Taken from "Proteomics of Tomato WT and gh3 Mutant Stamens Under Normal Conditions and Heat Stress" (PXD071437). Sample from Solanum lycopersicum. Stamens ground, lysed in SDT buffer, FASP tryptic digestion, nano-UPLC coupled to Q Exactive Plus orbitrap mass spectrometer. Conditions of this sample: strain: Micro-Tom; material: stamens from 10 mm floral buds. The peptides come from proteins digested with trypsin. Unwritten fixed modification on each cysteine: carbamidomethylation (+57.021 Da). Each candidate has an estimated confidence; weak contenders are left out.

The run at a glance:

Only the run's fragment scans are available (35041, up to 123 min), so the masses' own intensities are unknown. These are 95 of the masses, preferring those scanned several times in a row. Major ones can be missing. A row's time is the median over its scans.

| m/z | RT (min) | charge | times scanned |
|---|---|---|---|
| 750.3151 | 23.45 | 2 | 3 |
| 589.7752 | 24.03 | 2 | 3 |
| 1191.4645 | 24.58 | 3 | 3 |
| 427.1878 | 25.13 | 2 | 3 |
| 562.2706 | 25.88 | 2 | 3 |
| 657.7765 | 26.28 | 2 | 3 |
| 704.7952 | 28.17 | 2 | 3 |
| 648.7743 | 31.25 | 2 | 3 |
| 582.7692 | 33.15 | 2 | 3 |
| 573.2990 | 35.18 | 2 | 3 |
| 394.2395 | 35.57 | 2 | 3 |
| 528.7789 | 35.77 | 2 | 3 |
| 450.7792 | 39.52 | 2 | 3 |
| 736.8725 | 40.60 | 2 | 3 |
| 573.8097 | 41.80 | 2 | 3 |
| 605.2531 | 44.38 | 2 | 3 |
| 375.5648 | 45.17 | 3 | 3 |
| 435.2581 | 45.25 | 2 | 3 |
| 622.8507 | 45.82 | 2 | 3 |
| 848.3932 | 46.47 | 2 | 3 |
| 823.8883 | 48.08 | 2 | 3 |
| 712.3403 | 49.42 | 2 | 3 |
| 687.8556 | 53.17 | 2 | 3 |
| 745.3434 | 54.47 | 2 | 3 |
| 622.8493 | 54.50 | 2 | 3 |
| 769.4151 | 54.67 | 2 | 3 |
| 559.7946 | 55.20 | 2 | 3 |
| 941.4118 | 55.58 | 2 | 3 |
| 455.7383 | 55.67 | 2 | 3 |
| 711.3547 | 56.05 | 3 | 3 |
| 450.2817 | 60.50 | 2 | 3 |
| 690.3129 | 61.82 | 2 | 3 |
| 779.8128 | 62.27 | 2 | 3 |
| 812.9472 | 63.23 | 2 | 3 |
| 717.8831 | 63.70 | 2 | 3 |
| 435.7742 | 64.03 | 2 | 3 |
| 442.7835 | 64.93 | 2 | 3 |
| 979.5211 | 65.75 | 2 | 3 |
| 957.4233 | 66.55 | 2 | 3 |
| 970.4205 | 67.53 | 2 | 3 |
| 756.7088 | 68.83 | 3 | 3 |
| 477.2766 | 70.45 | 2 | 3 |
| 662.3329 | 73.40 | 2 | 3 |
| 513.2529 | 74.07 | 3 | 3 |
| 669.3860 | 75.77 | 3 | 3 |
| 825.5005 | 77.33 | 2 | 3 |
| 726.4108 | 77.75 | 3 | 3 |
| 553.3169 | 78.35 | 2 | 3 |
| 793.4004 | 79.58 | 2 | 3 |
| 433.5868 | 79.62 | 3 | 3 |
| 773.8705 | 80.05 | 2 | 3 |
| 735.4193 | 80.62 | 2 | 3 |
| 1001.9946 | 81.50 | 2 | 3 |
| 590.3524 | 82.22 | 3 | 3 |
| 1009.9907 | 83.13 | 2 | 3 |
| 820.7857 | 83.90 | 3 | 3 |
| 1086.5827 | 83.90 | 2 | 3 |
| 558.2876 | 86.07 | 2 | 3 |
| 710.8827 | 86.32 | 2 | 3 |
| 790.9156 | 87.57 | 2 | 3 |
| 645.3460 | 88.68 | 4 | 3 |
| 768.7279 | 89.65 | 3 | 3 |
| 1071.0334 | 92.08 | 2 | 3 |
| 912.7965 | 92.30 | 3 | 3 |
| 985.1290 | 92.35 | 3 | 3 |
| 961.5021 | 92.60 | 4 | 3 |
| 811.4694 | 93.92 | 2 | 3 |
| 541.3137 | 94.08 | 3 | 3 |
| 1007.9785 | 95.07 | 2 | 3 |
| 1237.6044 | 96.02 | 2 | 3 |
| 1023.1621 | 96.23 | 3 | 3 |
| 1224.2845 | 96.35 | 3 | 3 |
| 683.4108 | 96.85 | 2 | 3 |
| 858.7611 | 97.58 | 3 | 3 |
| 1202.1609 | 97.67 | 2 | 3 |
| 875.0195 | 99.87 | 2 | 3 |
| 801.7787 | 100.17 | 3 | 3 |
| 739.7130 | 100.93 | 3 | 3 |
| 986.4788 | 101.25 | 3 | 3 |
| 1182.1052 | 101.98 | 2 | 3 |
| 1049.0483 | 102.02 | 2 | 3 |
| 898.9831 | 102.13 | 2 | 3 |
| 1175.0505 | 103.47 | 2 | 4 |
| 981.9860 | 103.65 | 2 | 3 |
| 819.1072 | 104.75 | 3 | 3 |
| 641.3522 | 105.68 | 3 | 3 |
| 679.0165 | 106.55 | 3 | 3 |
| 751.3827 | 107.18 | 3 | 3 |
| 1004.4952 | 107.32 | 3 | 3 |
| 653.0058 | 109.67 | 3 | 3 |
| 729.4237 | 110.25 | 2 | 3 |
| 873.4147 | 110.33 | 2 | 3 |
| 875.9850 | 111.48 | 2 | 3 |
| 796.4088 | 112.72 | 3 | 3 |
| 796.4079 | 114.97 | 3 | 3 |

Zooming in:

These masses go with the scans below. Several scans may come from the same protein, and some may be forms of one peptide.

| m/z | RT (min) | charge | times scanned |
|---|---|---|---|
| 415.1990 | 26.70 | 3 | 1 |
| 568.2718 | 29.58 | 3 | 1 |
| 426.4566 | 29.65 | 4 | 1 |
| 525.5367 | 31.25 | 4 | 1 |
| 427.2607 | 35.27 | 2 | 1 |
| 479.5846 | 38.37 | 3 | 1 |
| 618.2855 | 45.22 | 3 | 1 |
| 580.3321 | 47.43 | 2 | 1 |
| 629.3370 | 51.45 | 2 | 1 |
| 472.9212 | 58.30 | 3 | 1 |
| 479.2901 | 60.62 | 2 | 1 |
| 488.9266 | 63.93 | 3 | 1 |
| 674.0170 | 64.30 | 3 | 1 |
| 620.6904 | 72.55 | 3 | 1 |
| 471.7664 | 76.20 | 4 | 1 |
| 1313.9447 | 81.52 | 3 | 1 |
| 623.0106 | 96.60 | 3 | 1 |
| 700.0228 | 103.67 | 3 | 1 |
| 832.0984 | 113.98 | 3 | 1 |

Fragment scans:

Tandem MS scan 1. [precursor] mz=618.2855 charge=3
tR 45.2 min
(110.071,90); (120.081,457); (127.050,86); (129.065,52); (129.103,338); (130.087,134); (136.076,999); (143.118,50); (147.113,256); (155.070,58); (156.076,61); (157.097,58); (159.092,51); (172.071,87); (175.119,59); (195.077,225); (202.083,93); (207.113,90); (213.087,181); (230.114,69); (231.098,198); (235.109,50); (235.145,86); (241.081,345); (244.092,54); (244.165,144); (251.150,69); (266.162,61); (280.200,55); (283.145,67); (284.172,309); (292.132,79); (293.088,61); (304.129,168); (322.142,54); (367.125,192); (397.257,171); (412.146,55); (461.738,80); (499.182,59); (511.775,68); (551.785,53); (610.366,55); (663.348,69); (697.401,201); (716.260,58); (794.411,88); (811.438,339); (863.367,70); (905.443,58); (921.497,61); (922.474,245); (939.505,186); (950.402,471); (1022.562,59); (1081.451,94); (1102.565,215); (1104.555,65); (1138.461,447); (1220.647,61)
Rank 1: EEGNSSFYQNSNVLHK 99%
From: Proton pump-interactor 1 (LOC101256399, A0A3Q7HEM1)
Fragment ions: imm Y = 136.08 | imm F = 120.08 | b10-H2O = 1138.46 | b2-H2O = 241.08 | y7 = 811.44 | y1-H2O = 129.10 | y2 = 284.17 | y1 = 147.11 | y8-NH3 = 922.47 | y9 = 1102.57 | y6 = 697.40 | a2 = 231.10 | y8 = 939.51 | y3 = 397.26 | internal SSF-H2O = 304.13 | y1-NH3 = 130.09 | internal NS = 202.08 | internal SF-CO = 207.11 | imm H = 110.07 | y7-NH3 = 794.41 | internal GN = 172.07 | y8-NH3²⁺ = 461.74 | internal YQ = 292.13 | internal LH = 251.15 | y2-H2O = 266.16 | y8-H2O = 921.50 | b5-H2O = 499.18 | y5 = 610.37 | b4-H2O = 412.15 | internal SSF = 322.14 | y9²⁺ = 551.79 | internal SF = 235.11

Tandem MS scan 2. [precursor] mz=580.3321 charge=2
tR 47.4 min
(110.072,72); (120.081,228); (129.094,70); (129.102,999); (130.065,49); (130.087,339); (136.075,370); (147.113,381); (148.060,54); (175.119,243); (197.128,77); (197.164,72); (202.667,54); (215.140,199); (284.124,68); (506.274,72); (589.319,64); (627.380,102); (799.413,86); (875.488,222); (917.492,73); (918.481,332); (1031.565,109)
Rank 1: KIEIDEATLK 90%
From: Proton pump-interactor 1 (LOC101256399, A0A3Q7HEM1)
Fragment ions: y1-H2O = 129.10 | y1 = 147.11 | y1-NH3 = 130.09 | y8 = 918.48 | y9 = 1031.57 | b7 = 799.41

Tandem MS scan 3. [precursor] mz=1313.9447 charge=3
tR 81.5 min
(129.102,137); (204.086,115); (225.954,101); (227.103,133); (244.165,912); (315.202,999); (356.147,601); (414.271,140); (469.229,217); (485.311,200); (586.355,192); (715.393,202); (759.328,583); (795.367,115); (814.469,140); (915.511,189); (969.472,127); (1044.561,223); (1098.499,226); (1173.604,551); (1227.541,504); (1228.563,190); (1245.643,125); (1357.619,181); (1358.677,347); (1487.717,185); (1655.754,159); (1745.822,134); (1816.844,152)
Rank 1: SGASAAGQEPIEEPTETPEEIAEEENAEETVETAVAPK 90%
From: Proton pump-interactor 1 (LOC101256399, A0A3Q7HEM1)
Fragment ions: y3 = 315.20 | y2 = 244.17 | internal EEP = 356.15 | b9 = 759.33 | y11 = 1173.60 | b13 = 1227.54 | y13 = 1358.68 | b12 = 1098.50 | y10 = 1044.56 | internal EPIE = 469.23 | y7 = 715.39 | y5 = 485.31 | y6 = 586.36 | y9 = 915.51 | y14 = 1487.72 | b17 = 1655.75 | y17 = 1816.84 | y4 = 414.27 | y8 = 814.47 | y1-H2O = 129.10 | y16 = 1745.82 | internal EP = 227.10 | b11 = 969.47

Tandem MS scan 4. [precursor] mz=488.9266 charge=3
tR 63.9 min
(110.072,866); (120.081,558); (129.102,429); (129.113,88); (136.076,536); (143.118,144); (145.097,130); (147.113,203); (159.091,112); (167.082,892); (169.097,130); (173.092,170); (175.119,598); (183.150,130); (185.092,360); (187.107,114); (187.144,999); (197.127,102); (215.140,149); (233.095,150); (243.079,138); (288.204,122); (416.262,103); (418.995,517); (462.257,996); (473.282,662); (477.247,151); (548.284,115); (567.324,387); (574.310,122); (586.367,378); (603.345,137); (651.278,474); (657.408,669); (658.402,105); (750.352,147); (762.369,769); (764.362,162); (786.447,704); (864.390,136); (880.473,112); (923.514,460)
Rank 1: EMAPLHEALGQLR 99%
From: Proton pump-interactor 1 (LOC101256399, A0A3Q7HEM1)
Fragment ions: y8²⁺ = 462.26 | imm H = 110.07 | y7 = 786.45 | y6 = 657.41 | y4 = 473.28 | y1 = 175.12 | y8 = 923.51 | y10²⁺ = 567.32 | y5 = 586.37 | internal PLHE = 477.25 | a2 = 233.10 | b2-H2O = 243.08 | internal AP = 169.10 | y2 = 288.20 | internal PLHEA = 548.28 | y3 = 416.26 | imm R = 129.11

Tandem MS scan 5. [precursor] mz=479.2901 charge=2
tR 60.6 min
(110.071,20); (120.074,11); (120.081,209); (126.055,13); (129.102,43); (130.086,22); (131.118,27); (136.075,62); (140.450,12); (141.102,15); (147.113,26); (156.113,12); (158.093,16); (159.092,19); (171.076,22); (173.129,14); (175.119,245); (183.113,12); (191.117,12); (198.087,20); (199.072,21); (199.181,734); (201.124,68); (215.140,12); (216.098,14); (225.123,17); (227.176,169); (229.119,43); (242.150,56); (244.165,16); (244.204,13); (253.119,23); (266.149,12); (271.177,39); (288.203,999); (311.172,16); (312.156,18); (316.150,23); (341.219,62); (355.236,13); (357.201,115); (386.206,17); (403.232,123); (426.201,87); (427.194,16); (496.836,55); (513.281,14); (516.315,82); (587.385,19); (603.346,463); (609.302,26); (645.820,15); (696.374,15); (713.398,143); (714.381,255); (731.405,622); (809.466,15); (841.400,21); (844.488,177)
Rank 1: LLQSLDIR 99%
From: Proton pump-interactor 1 (LOC101256399, A0A3Q7HEM1)
Fragment ions: y2 = 288.20 | a2 = 199.18 | y6 = 731.41 | y5 = 603.35 | y6-NH3 = 714.38 | y1 = 175.12 | y7 = 844.49 | b2 = 227.18 | y6-H2O = 713.40 | y3 = 403.23 | y6-H2O²⁺ = 357.20 | y4 = 516.32 | internal SL = 201.12 | internal LQ = 242.15 | internal LD = 229.12 | y2-NH3 = 271.18 | internal SLD = 316.15 | internal QS-H2O = 198.09 | y3-NH3 = 386.21 | y1-NH3 = 158.09 | internal QS = 216.10 | internal SL-CO = 173.13 | b3 = 355.24 | internal SL-H2O = 183.11

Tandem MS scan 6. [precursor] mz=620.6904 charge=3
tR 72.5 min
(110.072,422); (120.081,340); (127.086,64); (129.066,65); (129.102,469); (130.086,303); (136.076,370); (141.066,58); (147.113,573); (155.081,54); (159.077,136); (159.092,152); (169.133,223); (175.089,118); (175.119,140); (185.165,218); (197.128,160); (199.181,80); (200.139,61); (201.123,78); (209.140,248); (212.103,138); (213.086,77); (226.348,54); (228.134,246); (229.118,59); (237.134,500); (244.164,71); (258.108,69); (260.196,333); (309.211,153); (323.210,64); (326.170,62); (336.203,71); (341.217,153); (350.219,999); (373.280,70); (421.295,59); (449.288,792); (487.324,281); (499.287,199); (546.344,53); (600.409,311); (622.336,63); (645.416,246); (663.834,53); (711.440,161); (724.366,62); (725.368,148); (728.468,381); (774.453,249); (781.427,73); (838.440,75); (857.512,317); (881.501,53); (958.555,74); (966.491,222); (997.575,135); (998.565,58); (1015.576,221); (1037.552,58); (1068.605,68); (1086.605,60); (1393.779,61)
Rank 1: LVHVPVEAGTEQINLLK 99%
From: Proton pump-interactor 1 (LOC101256399, A0A3Q7HEM1)
Fragment ions: b3 = 350.22 | b4 = 449.29 | y1 = 147.11 | internal VH = 237.13 | y1-H2O = 129.10 | imm H = 110.07 | y6 = 728.47 | y2 = 260.20 | y7 = 857.51 | y5 = 600.41 | y1-NH3 = 130.09 | y4 = 487.32 | b7 = 774.45 | internal VH-CO = 209.14 | b6 = 645.42 | internal IN = 228.13 | internal VP-CO = 169.13 | y9 = 1015.58 | a2 = 185.17 | y9-H2O²⁺ = 499.29 | y6-NH3 = 711.44 | internal VP = 197.13 | internal INL = 341.22 | internal GT = 159.08 | y9-H2O = 997.58 | internal VE-CO = 201.12 | y8 = 958.56 | y4²⁺ = 244.16 | internal VHV = 336.20 | y3 = 373.28 | internal EQ = 258.11 | y10-H2O = 1068.61 | internal AG = 129.07 | b6²⁺ = 323.21 | internal PVE = 326.17 | y13-H2O = 1393.78 | internal IN-CO = 200.14 | y10 = 1086.61 | internal VE = 229.12 | a4 = 421.30 | internal GT-H2O = 141.07 | y9-NH3 = 998.57 | b5 = 546.34

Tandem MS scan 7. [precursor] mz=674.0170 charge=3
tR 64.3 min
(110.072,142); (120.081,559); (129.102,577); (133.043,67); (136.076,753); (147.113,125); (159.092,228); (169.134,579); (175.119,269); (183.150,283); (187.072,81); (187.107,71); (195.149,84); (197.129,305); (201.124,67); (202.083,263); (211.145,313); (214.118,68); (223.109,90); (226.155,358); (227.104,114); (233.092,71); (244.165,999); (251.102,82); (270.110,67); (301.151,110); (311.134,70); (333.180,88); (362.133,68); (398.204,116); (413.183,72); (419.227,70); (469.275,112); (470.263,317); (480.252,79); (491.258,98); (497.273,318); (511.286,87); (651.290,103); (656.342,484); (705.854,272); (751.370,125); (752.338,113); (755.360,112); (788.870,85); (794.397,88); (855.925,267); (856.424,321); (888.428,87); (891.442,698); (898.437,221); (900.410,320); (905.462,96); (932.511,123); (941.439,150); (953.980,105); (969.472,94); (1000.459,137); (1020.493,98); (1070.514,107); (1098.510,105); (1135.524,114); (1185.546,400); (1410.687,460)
Rank 1: IPVSNVPKDAVEDWPEPK 99%
From: Proton pump-interactor 1 (LOC101256399, A0A3Q7HEM1)
Fragment ions: y2 = 244.17 | y1-H2O = 129.10 | y5 = 656.34 | y12 = 1410.69 | y10 = 1185.55 | y2-H2O = 226.16 | y15²⁺ isotope = 856.42 | y7 = 900.41 | internal PVSNV = 497.27 | y4 = 470.26 | b2 = 211.15 | a2 = 183.15 | y12²⁺ = 705.85 | y15²⁺ = 855.93 | imm W = 159.09 | y1 = 147.11 | b9-H2O = 932.51 | internal PVSN = 398.20 | internal VSN = 301.15 | y9 = 1070.51 | y17²⁺ = 953.98 | y16²⁺ = 905.46 | b5 = 511.29 | internal WPE = 413.18 | y3²⁺ = 187.11

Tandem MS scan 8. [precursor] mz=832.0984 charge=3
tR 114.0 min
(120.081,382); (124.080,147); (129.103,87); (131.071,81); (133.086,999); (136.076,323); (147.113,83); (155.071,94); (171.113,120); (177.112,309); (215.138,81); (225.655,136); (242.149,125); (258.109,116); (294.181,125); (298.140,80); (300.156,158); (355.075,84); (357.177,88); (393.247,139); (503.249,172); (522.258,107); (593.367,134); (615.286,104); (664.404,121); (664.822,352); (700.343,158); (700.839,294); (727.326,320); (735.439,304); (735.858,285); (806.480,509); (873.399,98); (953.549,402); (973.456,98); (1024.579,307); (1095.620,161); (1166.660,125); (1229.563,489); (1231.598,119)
Rank 1: ITSNSPGSEVAADVAAAFAAASIVFK 99%
From: Endoglucanase (Cel1, Q42871)
Fragment ions: y8 = 806.48 | b13 = 1229.56 | y9 = 953.55 | imm F = 120.08 | b8-NH3 = 727.33 | y10 = 1024.58 | y7 = 735.44 | b5 = 503.25 | y11 = 1095.62 | internal EVA = 300.16 | y3 = 393.25 | y5 = 593.37 | y2 = 294.18 | y12 = 1166.66 | internal VAA = 242.15 | y6 = 664.40 | internal VA = 171.11 | internal AAD = 258.11 | b9 = 873.40 | internal VAAD = 357.18 | y1-H2O = 129.10 | y1 = 147.11 | b2 = 215.14

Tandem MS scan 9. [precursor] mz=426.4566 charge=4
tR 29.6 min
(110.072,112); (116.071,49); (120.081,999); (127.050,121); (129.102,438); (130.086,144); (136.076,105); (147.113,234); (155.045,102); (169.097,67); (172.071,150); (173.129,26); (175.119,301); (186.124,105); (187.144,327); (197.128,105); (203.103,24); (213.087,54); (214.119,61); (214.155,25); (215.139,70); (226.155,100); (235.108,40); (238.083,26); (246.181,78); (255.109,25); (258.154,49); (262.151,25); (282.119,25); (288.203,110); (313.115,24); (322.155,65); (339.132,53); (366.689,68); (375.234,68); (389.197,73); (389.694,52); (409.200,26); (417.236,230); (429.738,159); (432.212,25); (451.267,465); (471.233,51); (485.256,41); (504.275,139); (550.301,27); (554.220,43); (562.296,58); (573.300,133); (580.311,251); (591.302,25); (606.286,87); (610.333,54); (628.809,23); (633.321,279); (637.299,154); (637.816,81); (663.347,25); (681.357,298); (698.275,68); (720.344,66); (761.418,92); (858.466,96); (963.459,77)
Rank 1: FGSHGTEEPKEEISR 99%
From: Proton pump-interactor 1 (LOC101256399, A0A3Q7HEM1)
Fragment ions: imm F = 120.08 | y1 = 175.12 | y5 = 633.32 | y7²⁺ = 429.74 | y4 = 504.28 | imm H = 110.07 | y7 = 858.47 | y6 = 761.42 | y11²⁺ = 637.82 | y3 = 375.23 | y12³⁺ = 471.23 | y8-H2O²⁺ = 485.26 | internal GSH = 282.12 | y2 = 262.15 | y11-H2O²⁺ = 628.81

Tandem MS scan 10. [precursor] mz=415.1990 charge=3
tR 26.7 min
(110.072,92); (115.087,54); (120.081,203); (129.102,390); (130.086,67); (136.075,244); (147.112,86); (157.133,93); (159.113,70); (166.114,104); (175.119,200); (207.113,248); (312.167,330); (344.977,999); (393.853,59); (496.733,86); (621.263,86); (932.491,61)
Rank 1: SFRDDYERR 80%
From: Proton pump-interactor 1 (LOC101256399, A0A3Q7HEM1), if the peptide is right
Fragment ions: y4²⁺ = 312.17 | a2 = 207.11 | imm Y = 136.08 | imm F = 120.08 | y1 = 175.12 | y2²⁺ = 166.11 | y7-NH3²⁺ = 496.73 | b5 = 621.26

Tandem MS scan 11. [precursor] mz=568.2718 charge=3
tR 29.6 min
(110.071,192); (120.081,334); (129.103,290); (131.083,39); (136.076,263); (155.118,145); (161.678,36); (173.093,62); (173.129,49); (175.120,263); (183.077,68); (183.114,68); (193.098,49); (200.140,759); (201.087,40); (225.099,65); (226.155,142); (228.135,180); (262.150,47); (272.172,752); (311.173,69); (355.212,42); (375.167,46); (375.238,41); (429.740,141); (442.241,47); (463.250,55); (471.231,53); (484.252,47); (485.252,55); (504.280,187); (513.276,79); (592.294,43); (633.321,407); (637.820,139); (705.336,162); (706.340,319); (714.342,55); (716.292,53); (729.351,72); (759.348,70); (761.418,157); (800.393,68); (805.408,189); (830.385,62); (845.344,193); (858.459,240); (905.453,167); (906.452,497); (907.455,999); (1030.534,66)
Same neutral mass as scan 9, in a different charge state and at about the same time. Recurring here: that scan's y3, y4, y5, y6, y7, y7²⁺, y11²⁺ and y12³⁺.
Rank 1: FGSHGTEEPKEEISR 99%
From: Proton pump-interactor 1 (LOC101256399, A0A3Q7HEM1)
Fragment ions: y5 = 633.32 | imm F = 120.08 | y12²⁺ = 706.34 | y1 = 175.12 | y7 = 858.46 | b8 = 845.34 | imm H = 110.07 | y4 = 504.28 | y6 = 761.42 | y7²⁺ = 429.74 | y11²⁺ = 637.82 | y8-H2O²⁺ = 485.25 | y12³⁺ = 471.23 | b7 = 716.29 | y2 = 262.15 | y3 = 375.24

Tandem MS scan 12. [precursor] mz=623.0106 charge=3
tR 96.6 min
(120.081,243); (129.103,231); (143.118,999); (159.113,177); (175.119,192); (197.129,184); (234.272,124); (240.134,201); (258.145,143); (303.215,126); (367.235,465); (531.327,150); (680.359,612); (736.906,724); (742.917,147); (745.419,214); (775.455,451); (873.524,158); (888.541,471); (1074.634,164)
Rank 1: [Gln->pyro-Glu]-QIGILDEELKDVVEKR 90%
From: Proton pump-interactor 1 (LOC101256399, A0A3Q7HEM1)
Fragment ions: y12²⁺ = 736.91 | y11²⁺ = 680.36 | y6 = 745.42 | y1 = 175.12 | a2 = 197.13 | y7 = 873.52 | y4 = 531.33 | y2 = 303.22

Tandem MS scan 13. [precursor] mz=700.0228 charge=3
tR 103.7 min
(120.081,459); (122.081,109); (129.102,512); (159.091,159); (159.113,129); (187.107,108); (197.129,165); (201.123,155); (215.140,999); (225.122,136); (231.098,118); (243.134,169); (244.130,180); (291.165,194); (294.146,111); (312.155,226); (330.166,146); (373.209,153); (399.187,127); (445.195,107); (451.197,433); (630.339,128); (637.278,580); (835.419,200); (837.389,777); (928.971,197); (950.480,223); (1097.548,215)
Rank 1: ELSVTEVDKFISLWCGSK 99%
From: Proton pump-interactor 1 (LOC101256399, A0A3Q7HEM1)
Fragment ions: a2 = 215.14 | y7 = 837.39 | y5 = 637.28 | y1-H2O = 129.10 | imm F = 120.08 | y4 = 451.20 | b3-H2O = 312.16 | y8 = 950.48 | y9 = 1097.55 | y14²⁺ = 835.42 | y3 = 291.17 | internal DK = 244.13 | b2 = 243.13 | imm W = 159.09 | internal LS = 201.12 | b3 = 330.17 | b2-H2O = 225.12 | internal SV-CO = 159.11 | internal TE = 231.10 | internal SV = 187.11 | internal TEVD = 445.20

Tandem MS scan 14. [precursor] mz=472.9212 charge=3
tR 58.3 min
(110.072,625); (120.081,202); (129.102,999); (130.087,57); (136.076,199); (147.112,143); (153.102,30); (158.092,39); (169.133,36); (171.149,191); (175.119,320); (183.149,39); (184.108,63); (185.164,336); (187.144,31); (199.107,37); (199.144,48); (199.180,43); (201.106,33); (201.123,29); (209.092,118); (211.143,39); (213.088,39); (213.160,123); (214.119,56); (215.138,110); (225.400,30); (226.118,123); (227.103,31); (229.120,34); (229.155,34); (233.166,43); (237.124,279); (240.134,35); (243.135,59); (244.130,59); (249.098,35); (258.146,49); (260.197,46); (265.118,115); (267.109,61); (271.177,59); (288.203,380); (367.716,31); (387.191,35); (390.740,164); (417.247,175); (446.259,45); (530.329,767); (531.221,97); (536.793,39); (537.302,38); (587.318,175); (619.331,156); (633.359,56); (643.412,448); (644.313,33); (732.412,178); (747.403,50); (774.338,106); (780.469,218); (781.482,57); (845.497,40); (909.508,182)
Rank 1: DKTYEHILELR 95%
From: Proton pump-interactor 1 (LOC101256399, A0A3Q7HEM1)
Fragment ions: y4 = 530.33 | imm H = 110.07 | y5 = 643.41 | y2 = 288.20 | y1 = 175.12 | internal TY-CO = 237.12 | y6 = 780.47 | imm Y = 136.08 | y7 = 909.51 | y9²⁺ = 587.32 | y3 = 417.25 | y6²⁺ = 390.74 | b2-H2O = 226.12 | internal TY = 265.12 | internal LE-CO = 215.14 | b6 = 774.34 | internal TYEH = 531.22 | internal EH = 267.11 | internal LE = 243.14 | b2 = 244.13 | y2-NH3 = 271.18 | y7-H2O²⁺ = 446.26 | y8²⁺ = 536.79 | y1-NH3 = 158.09 | internal EH-H2O = 249.10 | b2-NH3 = 227.10

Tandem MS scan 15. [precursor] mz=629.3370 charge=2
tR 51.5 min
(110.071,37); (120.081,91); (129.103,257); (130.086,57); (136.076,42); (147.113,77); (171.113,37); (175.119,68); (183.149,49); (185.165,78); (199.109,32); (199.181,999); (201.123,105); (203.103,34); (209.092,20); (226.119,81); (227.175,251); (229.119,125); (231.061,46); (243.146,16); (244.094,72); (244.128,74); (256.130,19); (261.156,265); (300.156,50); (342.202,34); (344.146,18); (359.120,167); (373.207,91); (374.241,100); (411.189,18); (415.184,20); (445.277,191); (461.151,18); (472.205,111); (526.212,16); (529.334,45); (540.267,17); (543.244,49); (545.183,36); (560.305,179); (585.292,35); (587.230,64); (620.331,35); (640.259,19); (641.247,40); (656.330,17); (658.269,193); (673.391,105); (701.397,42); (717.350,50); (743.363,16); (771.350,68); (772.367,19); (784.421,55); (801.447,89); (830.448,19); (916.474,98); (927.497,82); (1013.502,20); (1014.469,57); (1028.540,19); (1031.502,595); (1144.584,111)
Rank 1: IIDDQIDAINK 99%
From: Proton pump-interactor 1 (LOC101256399, A0A3Q7HEM1)
Fragment ions: a2 = 199.18 | y9 = 1031.50 | y2 = 261.16 | y1-H2O = 129.10 | b2 = 227.18 | y4 = 445.28 | y5 = 560.31 | internal DDQ = 359.12 | internal ID = 229.12 | internal IDDQ = 472.21 | y10 = 1144.58 | y6 = 673.39 | internal ID-CO = 201.12 | y3 = 374.24 | y8 = 916.47 | y7 = 801.45 | y1 = 147.11 | y2-NH3 = 244.13 | internal DQ = 244.09 | y1-NH3 = 130.09 | y9-NH3 = 1014.47 | y7-NH3 = 784.42 | internal IDA = 300.16 | internal DD = 231.06 | b5 = 585.29 | prec-H2O²⁺ = 620.33 | b3 = 342.20 | internal IDD = 344.15 | y2-H2O = 243.15

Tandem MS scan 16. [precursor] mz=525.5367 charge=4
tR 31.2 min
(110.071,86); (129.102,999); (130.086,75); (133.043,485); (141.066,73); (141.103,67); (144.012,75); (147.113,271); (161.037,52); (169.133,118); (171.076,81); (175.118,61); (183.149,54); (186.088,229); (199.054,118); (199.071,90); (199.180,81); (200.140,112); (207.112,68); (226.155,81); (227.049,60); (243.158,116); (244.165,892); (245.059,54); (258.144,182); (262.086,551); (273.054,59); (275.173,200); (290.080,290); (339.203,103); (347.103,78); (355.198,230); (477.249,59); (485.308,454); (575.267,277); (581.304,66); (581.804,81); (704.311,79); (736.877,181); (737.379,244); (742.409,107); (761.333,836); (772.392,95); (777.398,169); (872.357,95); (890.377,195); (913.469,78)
Rank 1: ANAKPVKEDHAPVDAAPIQK 90%
From: Proton pump-interactor 1 (LOC101256399, A0A3Q7HEM1)
Fragment ions: y1-H2O = 129.10 | y4 = 485.31 | y1 = 147.11 | b14²⁺ isotope = 737.38 | b2 = 186.09 | y2 = 275.17 | y2-NH3 = 258.14 | b14²⁺ = 736.88 | y4²⁺ = 243.16 | y7 = 742.41 | internal PIQ = 339.20 | b15²⁺ = 772.39 | imm H = 110.07 | b11²⁺ isotope = 581.80 | y1-NH3 = 130.09 | b11²⁺ = 581.30

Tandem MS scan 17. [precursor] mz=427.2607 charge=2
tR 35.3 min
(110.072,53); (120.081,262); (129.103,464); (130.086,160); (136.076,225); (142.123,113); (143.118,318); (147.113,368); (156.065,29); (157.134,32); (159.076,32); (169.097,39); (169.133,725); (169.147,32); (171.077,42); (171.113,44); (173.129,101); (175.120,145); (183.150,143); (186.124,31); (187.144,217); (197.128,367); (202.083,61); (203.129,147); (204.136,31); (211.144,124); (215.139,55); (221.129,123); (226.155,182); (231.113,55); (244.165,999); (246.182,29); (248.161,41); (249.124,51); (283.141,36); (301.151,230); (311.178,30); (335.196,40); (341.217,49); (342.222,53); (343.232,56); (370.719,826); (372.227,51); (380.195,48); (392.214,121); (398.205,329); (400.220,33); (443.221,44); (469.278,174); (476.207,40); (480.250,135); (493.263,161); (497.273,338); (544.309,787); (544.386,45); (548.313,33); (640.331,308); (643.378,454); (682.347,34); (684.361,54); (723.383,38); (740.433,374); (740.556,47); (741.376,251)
Compared with scan 7, this peptide measures about 1166.52 Da lighter. Recurring here: that scan's b2, y1 and y2. Moved by the same mass, divided by the ion's charge: that scan's y17²⁺ to 370.72 (y7²⁺ here).
Rank 1: IPVSNVPK 99%
From: Proton pump-interactor 1 (LOC101256399, A0A3Q7HEM1)
Fragment ions: y2 = 244.17 | y7²⁺ = 370.72 | y5 = 544.31 | y1-H2O = 129.10 | y6 = 643.38 | y7 = 740.43 | y1 = 147.11 | internal PVSNV = 497.27 | internal PVSN = 398.21 | internal VSN = 301.15 | y2-H2O = 226.16 | y1-NH3 = 130.09 | a2 = 183.15 | b2 = 211.14 | y3 = 343.23 | internal VSN-H2O = 283.14 | internal VSNV = 400.22
Likely co-fragmented peptide: ITFTGSTK, 2+, precursor 427.73. Ions: b2 = 215.14 | y2 = 248.16 | y4 = 392.21 | y5 = 493.26 | y6 = 640.33 | y7 = 741.38

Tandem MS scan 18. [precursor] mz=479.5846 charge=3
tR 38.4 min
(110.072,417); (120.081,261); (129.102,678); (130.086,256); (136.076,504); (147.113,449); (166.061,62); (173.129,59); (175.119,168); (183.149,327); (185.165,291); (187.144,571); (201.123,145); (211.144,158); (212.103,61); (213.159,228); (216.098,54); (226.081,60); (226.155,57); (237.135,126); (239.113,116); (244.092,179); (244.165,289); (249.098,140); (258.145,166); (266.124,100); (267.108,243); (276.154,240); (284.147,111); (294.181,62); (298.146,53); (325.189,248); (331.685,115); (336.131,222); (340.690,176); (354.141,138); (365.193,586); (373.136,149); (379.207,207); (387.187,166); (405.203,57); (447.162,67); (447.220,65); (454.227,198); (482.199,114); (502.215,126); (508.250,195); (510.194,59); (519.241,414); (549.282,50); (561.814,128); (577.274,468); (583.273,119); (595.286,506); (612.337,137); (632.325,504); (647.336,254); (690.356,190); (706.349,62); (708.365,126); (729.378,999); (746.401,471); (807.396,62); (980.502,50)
Rank 1: IQHESIPLNEEK 99%
From: Proton pump-interactor 1 (LOC101256399, A0A3Q7HEM1)
Fragment ions: y6 = 729.38 | y1-H2O = 129.10 | y6²⁺ = 365.19 | b5 = 595.29 | y5 = 632.33 | b5-H2O = 577.27 | y1 = 147.11 | imm H = 110.07 | y4 = 519.24 | internal IP-CO = 183.15 | y1-NH3 = 130.09 | internal PLN = 325.19 | internal HE = 267.11 | y2 = 276.15 | internal HES-H2O = 336.13 | b3 = 379.21 | internal PLNE = 454.23 | b4 = 508.25 | b6-H2O = 690.36 | internal NE = 244.09 | y3-H2O = 387.19 | y2-H2O = 258.15 | internal IP = 211.14 | internal NEE = 373.14 | internal SI = 201.12 | internal HE-H2O = 249.10 | internal HES = 354.14 | y4-NH3 = 502.22 | b6 = 708.37 | internal PLNEE = 583.27 | internal HE-CO = 239.11 | internal QHES = 482.20 | internal QH = 266.12 | internal NE-H2O = 226.08 | internal SI-CO = 173.13 | y3 = 405.20 | internal NE-CO = 216.10 | b5²⁺ = 298.15

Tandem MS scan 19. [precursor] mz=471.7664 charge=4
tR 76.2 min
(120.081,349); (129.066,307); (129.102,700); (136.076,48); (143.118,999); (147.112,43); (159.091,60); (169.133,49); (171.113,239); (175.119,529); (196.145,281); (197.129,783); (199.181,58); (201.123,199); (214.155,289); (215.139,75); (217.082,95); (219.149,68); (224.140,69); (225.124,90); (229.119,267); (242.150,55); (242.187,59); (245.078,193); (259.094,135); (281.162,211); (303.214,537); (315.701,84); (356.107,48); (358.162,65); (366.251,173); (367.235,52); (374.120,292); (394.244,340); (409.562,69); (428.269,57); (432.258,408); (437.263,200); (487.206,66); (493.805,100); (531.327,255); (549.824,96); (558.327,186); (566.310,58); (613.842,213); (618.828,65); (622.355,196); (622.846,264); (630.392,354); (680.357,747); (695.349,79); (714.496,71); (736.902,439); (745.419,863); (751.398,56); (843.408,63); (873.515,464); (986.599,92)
Compared with scan 12, this peptide measures about 17.03 Da heavier. Recurring here: that scan's y1, y2, y4, y6, y7, y11²⁺ and y12²⁺.
Rank 1: QIGILDEELKDVVEKR 99%
From: Proton pump-interactor 1 (LOC101256399, A0A3Q7HEM1)
Fragment ions: internal IG-CO = 143.12 | y6 = 745.42 | y11²⁺ = 680.36 | y2 = 303.21 | y1 = 175.12 | y7 = 873.52 | y12²⁺ = 736.90 | y3 = 432.26 | y5 = 630.39 | b4-H2O = 394.24 | internal DEE = 374.12 | a2 = 214.16 | internal LD = 229.12 | y10²⁺ = 622.85 | y4 = 531.33 | internal IG = 171.11 | y10-H2O²⁺ = 613.84 | b3-H2O = 281.16 | y7²⁺ = 437.26 | internal LD-CO = 201.12 | b6-H2O = 622.36 | internal DE = 245.08 | y9²⁺ = 558.33 | internal EE = 259.09 | y8²⁺ = 493.81 | internal DE-CO = 217.08 | y8 = 986.60 | b2-NH3 = 225.12 | y5²⁺ = 315.70 | b2-H2O = 224.14 | internal LDEE = 487.21 | b11-H2O²⁺ = 618.83 | internal LDE = 358.16 | internal LK = 242.19 | b7-H2O = 751.40 | b2 = 242.15 | internal DEE-H2O = 356.11

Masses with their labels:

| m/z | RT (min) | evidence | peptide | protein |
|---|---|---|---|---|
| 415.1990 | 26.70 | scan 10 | SFRDDYERR (uncertain) | Proton pump-interactor 1 (A0A3Q7HEM1), if the peptide is right |
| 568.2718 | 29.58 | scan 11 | FGSHGTEEPKEEISR | Proton pump-interactor 1 (A0A3Q7HEM1) |
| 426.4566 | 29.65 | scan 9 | FGSHGTEEPKEEISR | Proton pump-interactor 1 (A0A3Q7HEM1) |
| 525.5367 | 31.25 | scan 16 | ANAKPVKEDHAPVDAAPIQK | Proton pump-interactor 1 (A0A3Q7HEM1) |
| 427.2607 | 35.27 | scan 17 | IPVSNVPK | Proton pump-interactor 1 (A0A3Q7HEM1) |
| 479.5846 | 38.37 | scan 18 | IQHESIPLNEEK | Proton pump-interactor 1 (A0A3Q7HEM1) |
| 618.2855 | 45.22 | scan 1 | EEGNSSFYQNSNVLHK | Proton pump-interactor 1 (A0A3Q7HEM1) |
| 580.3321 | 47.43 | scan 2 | KIEIDEATLK | Proton pump-interactor 1 (A0A3Q7HEM1) |
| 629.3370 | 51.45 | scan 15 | IIDDQIDAINK | Proton pump-interactor 1 (A0A3Q7HEM1) |
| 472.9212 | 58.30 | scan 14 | DKTYEHILELR | Proton pump-interactor 1 (A0A3Q7HEM1) |
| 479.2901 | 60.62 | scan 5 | LLQSLDIR | Proton pump-interactor 1 (A0A3Q7HEM1) |
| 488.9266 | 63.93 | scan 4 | EMAPLHEALGQLR | Proton pump-interactor 1 (A0A3Q7HEM1) |
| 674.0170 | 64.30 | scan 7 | IPVSNVPKDAVEDWPEPK | Proton pump-interactor 1 (A0A3Q7HEM1) |
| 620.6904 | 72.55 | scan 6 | LVHVPVEAGTEQINLLK | Proton pump-interactor 1 (A0A3Q7HEM1) |
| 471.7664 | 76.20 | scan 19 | QIGILDEELKDVVEKR | Proton pump-interactor 1 (A0A3Q7HEM1) |
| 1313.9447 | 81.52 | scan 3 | SGASAAGQEPIEEPTETPEEIAEEENAEETVETAVAPK | Proton pump-interactor 1 (A0A3Q7HEM1) |
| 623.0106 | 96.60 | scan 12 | [Gln->pyro-Glu]-QIGILDEELKDVVEKR | Proton pump-interactor 1 (A0A3Q7HEM1) |
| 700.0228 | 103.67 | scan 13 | ELSVTEVDKFISLWCGSK | Proton pump-interactor 1 (A0A3Q7HEM1) |
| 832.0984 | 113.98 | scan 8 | ITSNSPGSEVAADVAAAFAAASIVFK | Cel1 |

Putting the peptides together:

- Scans 1, 2, 3, 4, 5, 6, 7, 9, 11, 12, 13, 14, 15, 16, 17, 18 and 19: 15 peptides of Proton pump-interactor 1 (LOC101256399, A0A3Q7HEM1). These scans cover residues 9-25, 42-74, 151-163, 194-205, 268-305, 309-324, 339-356, 366-373, 406-425, 471-480 and 532-569 of its 628 residues. Scan 10 may belong here too.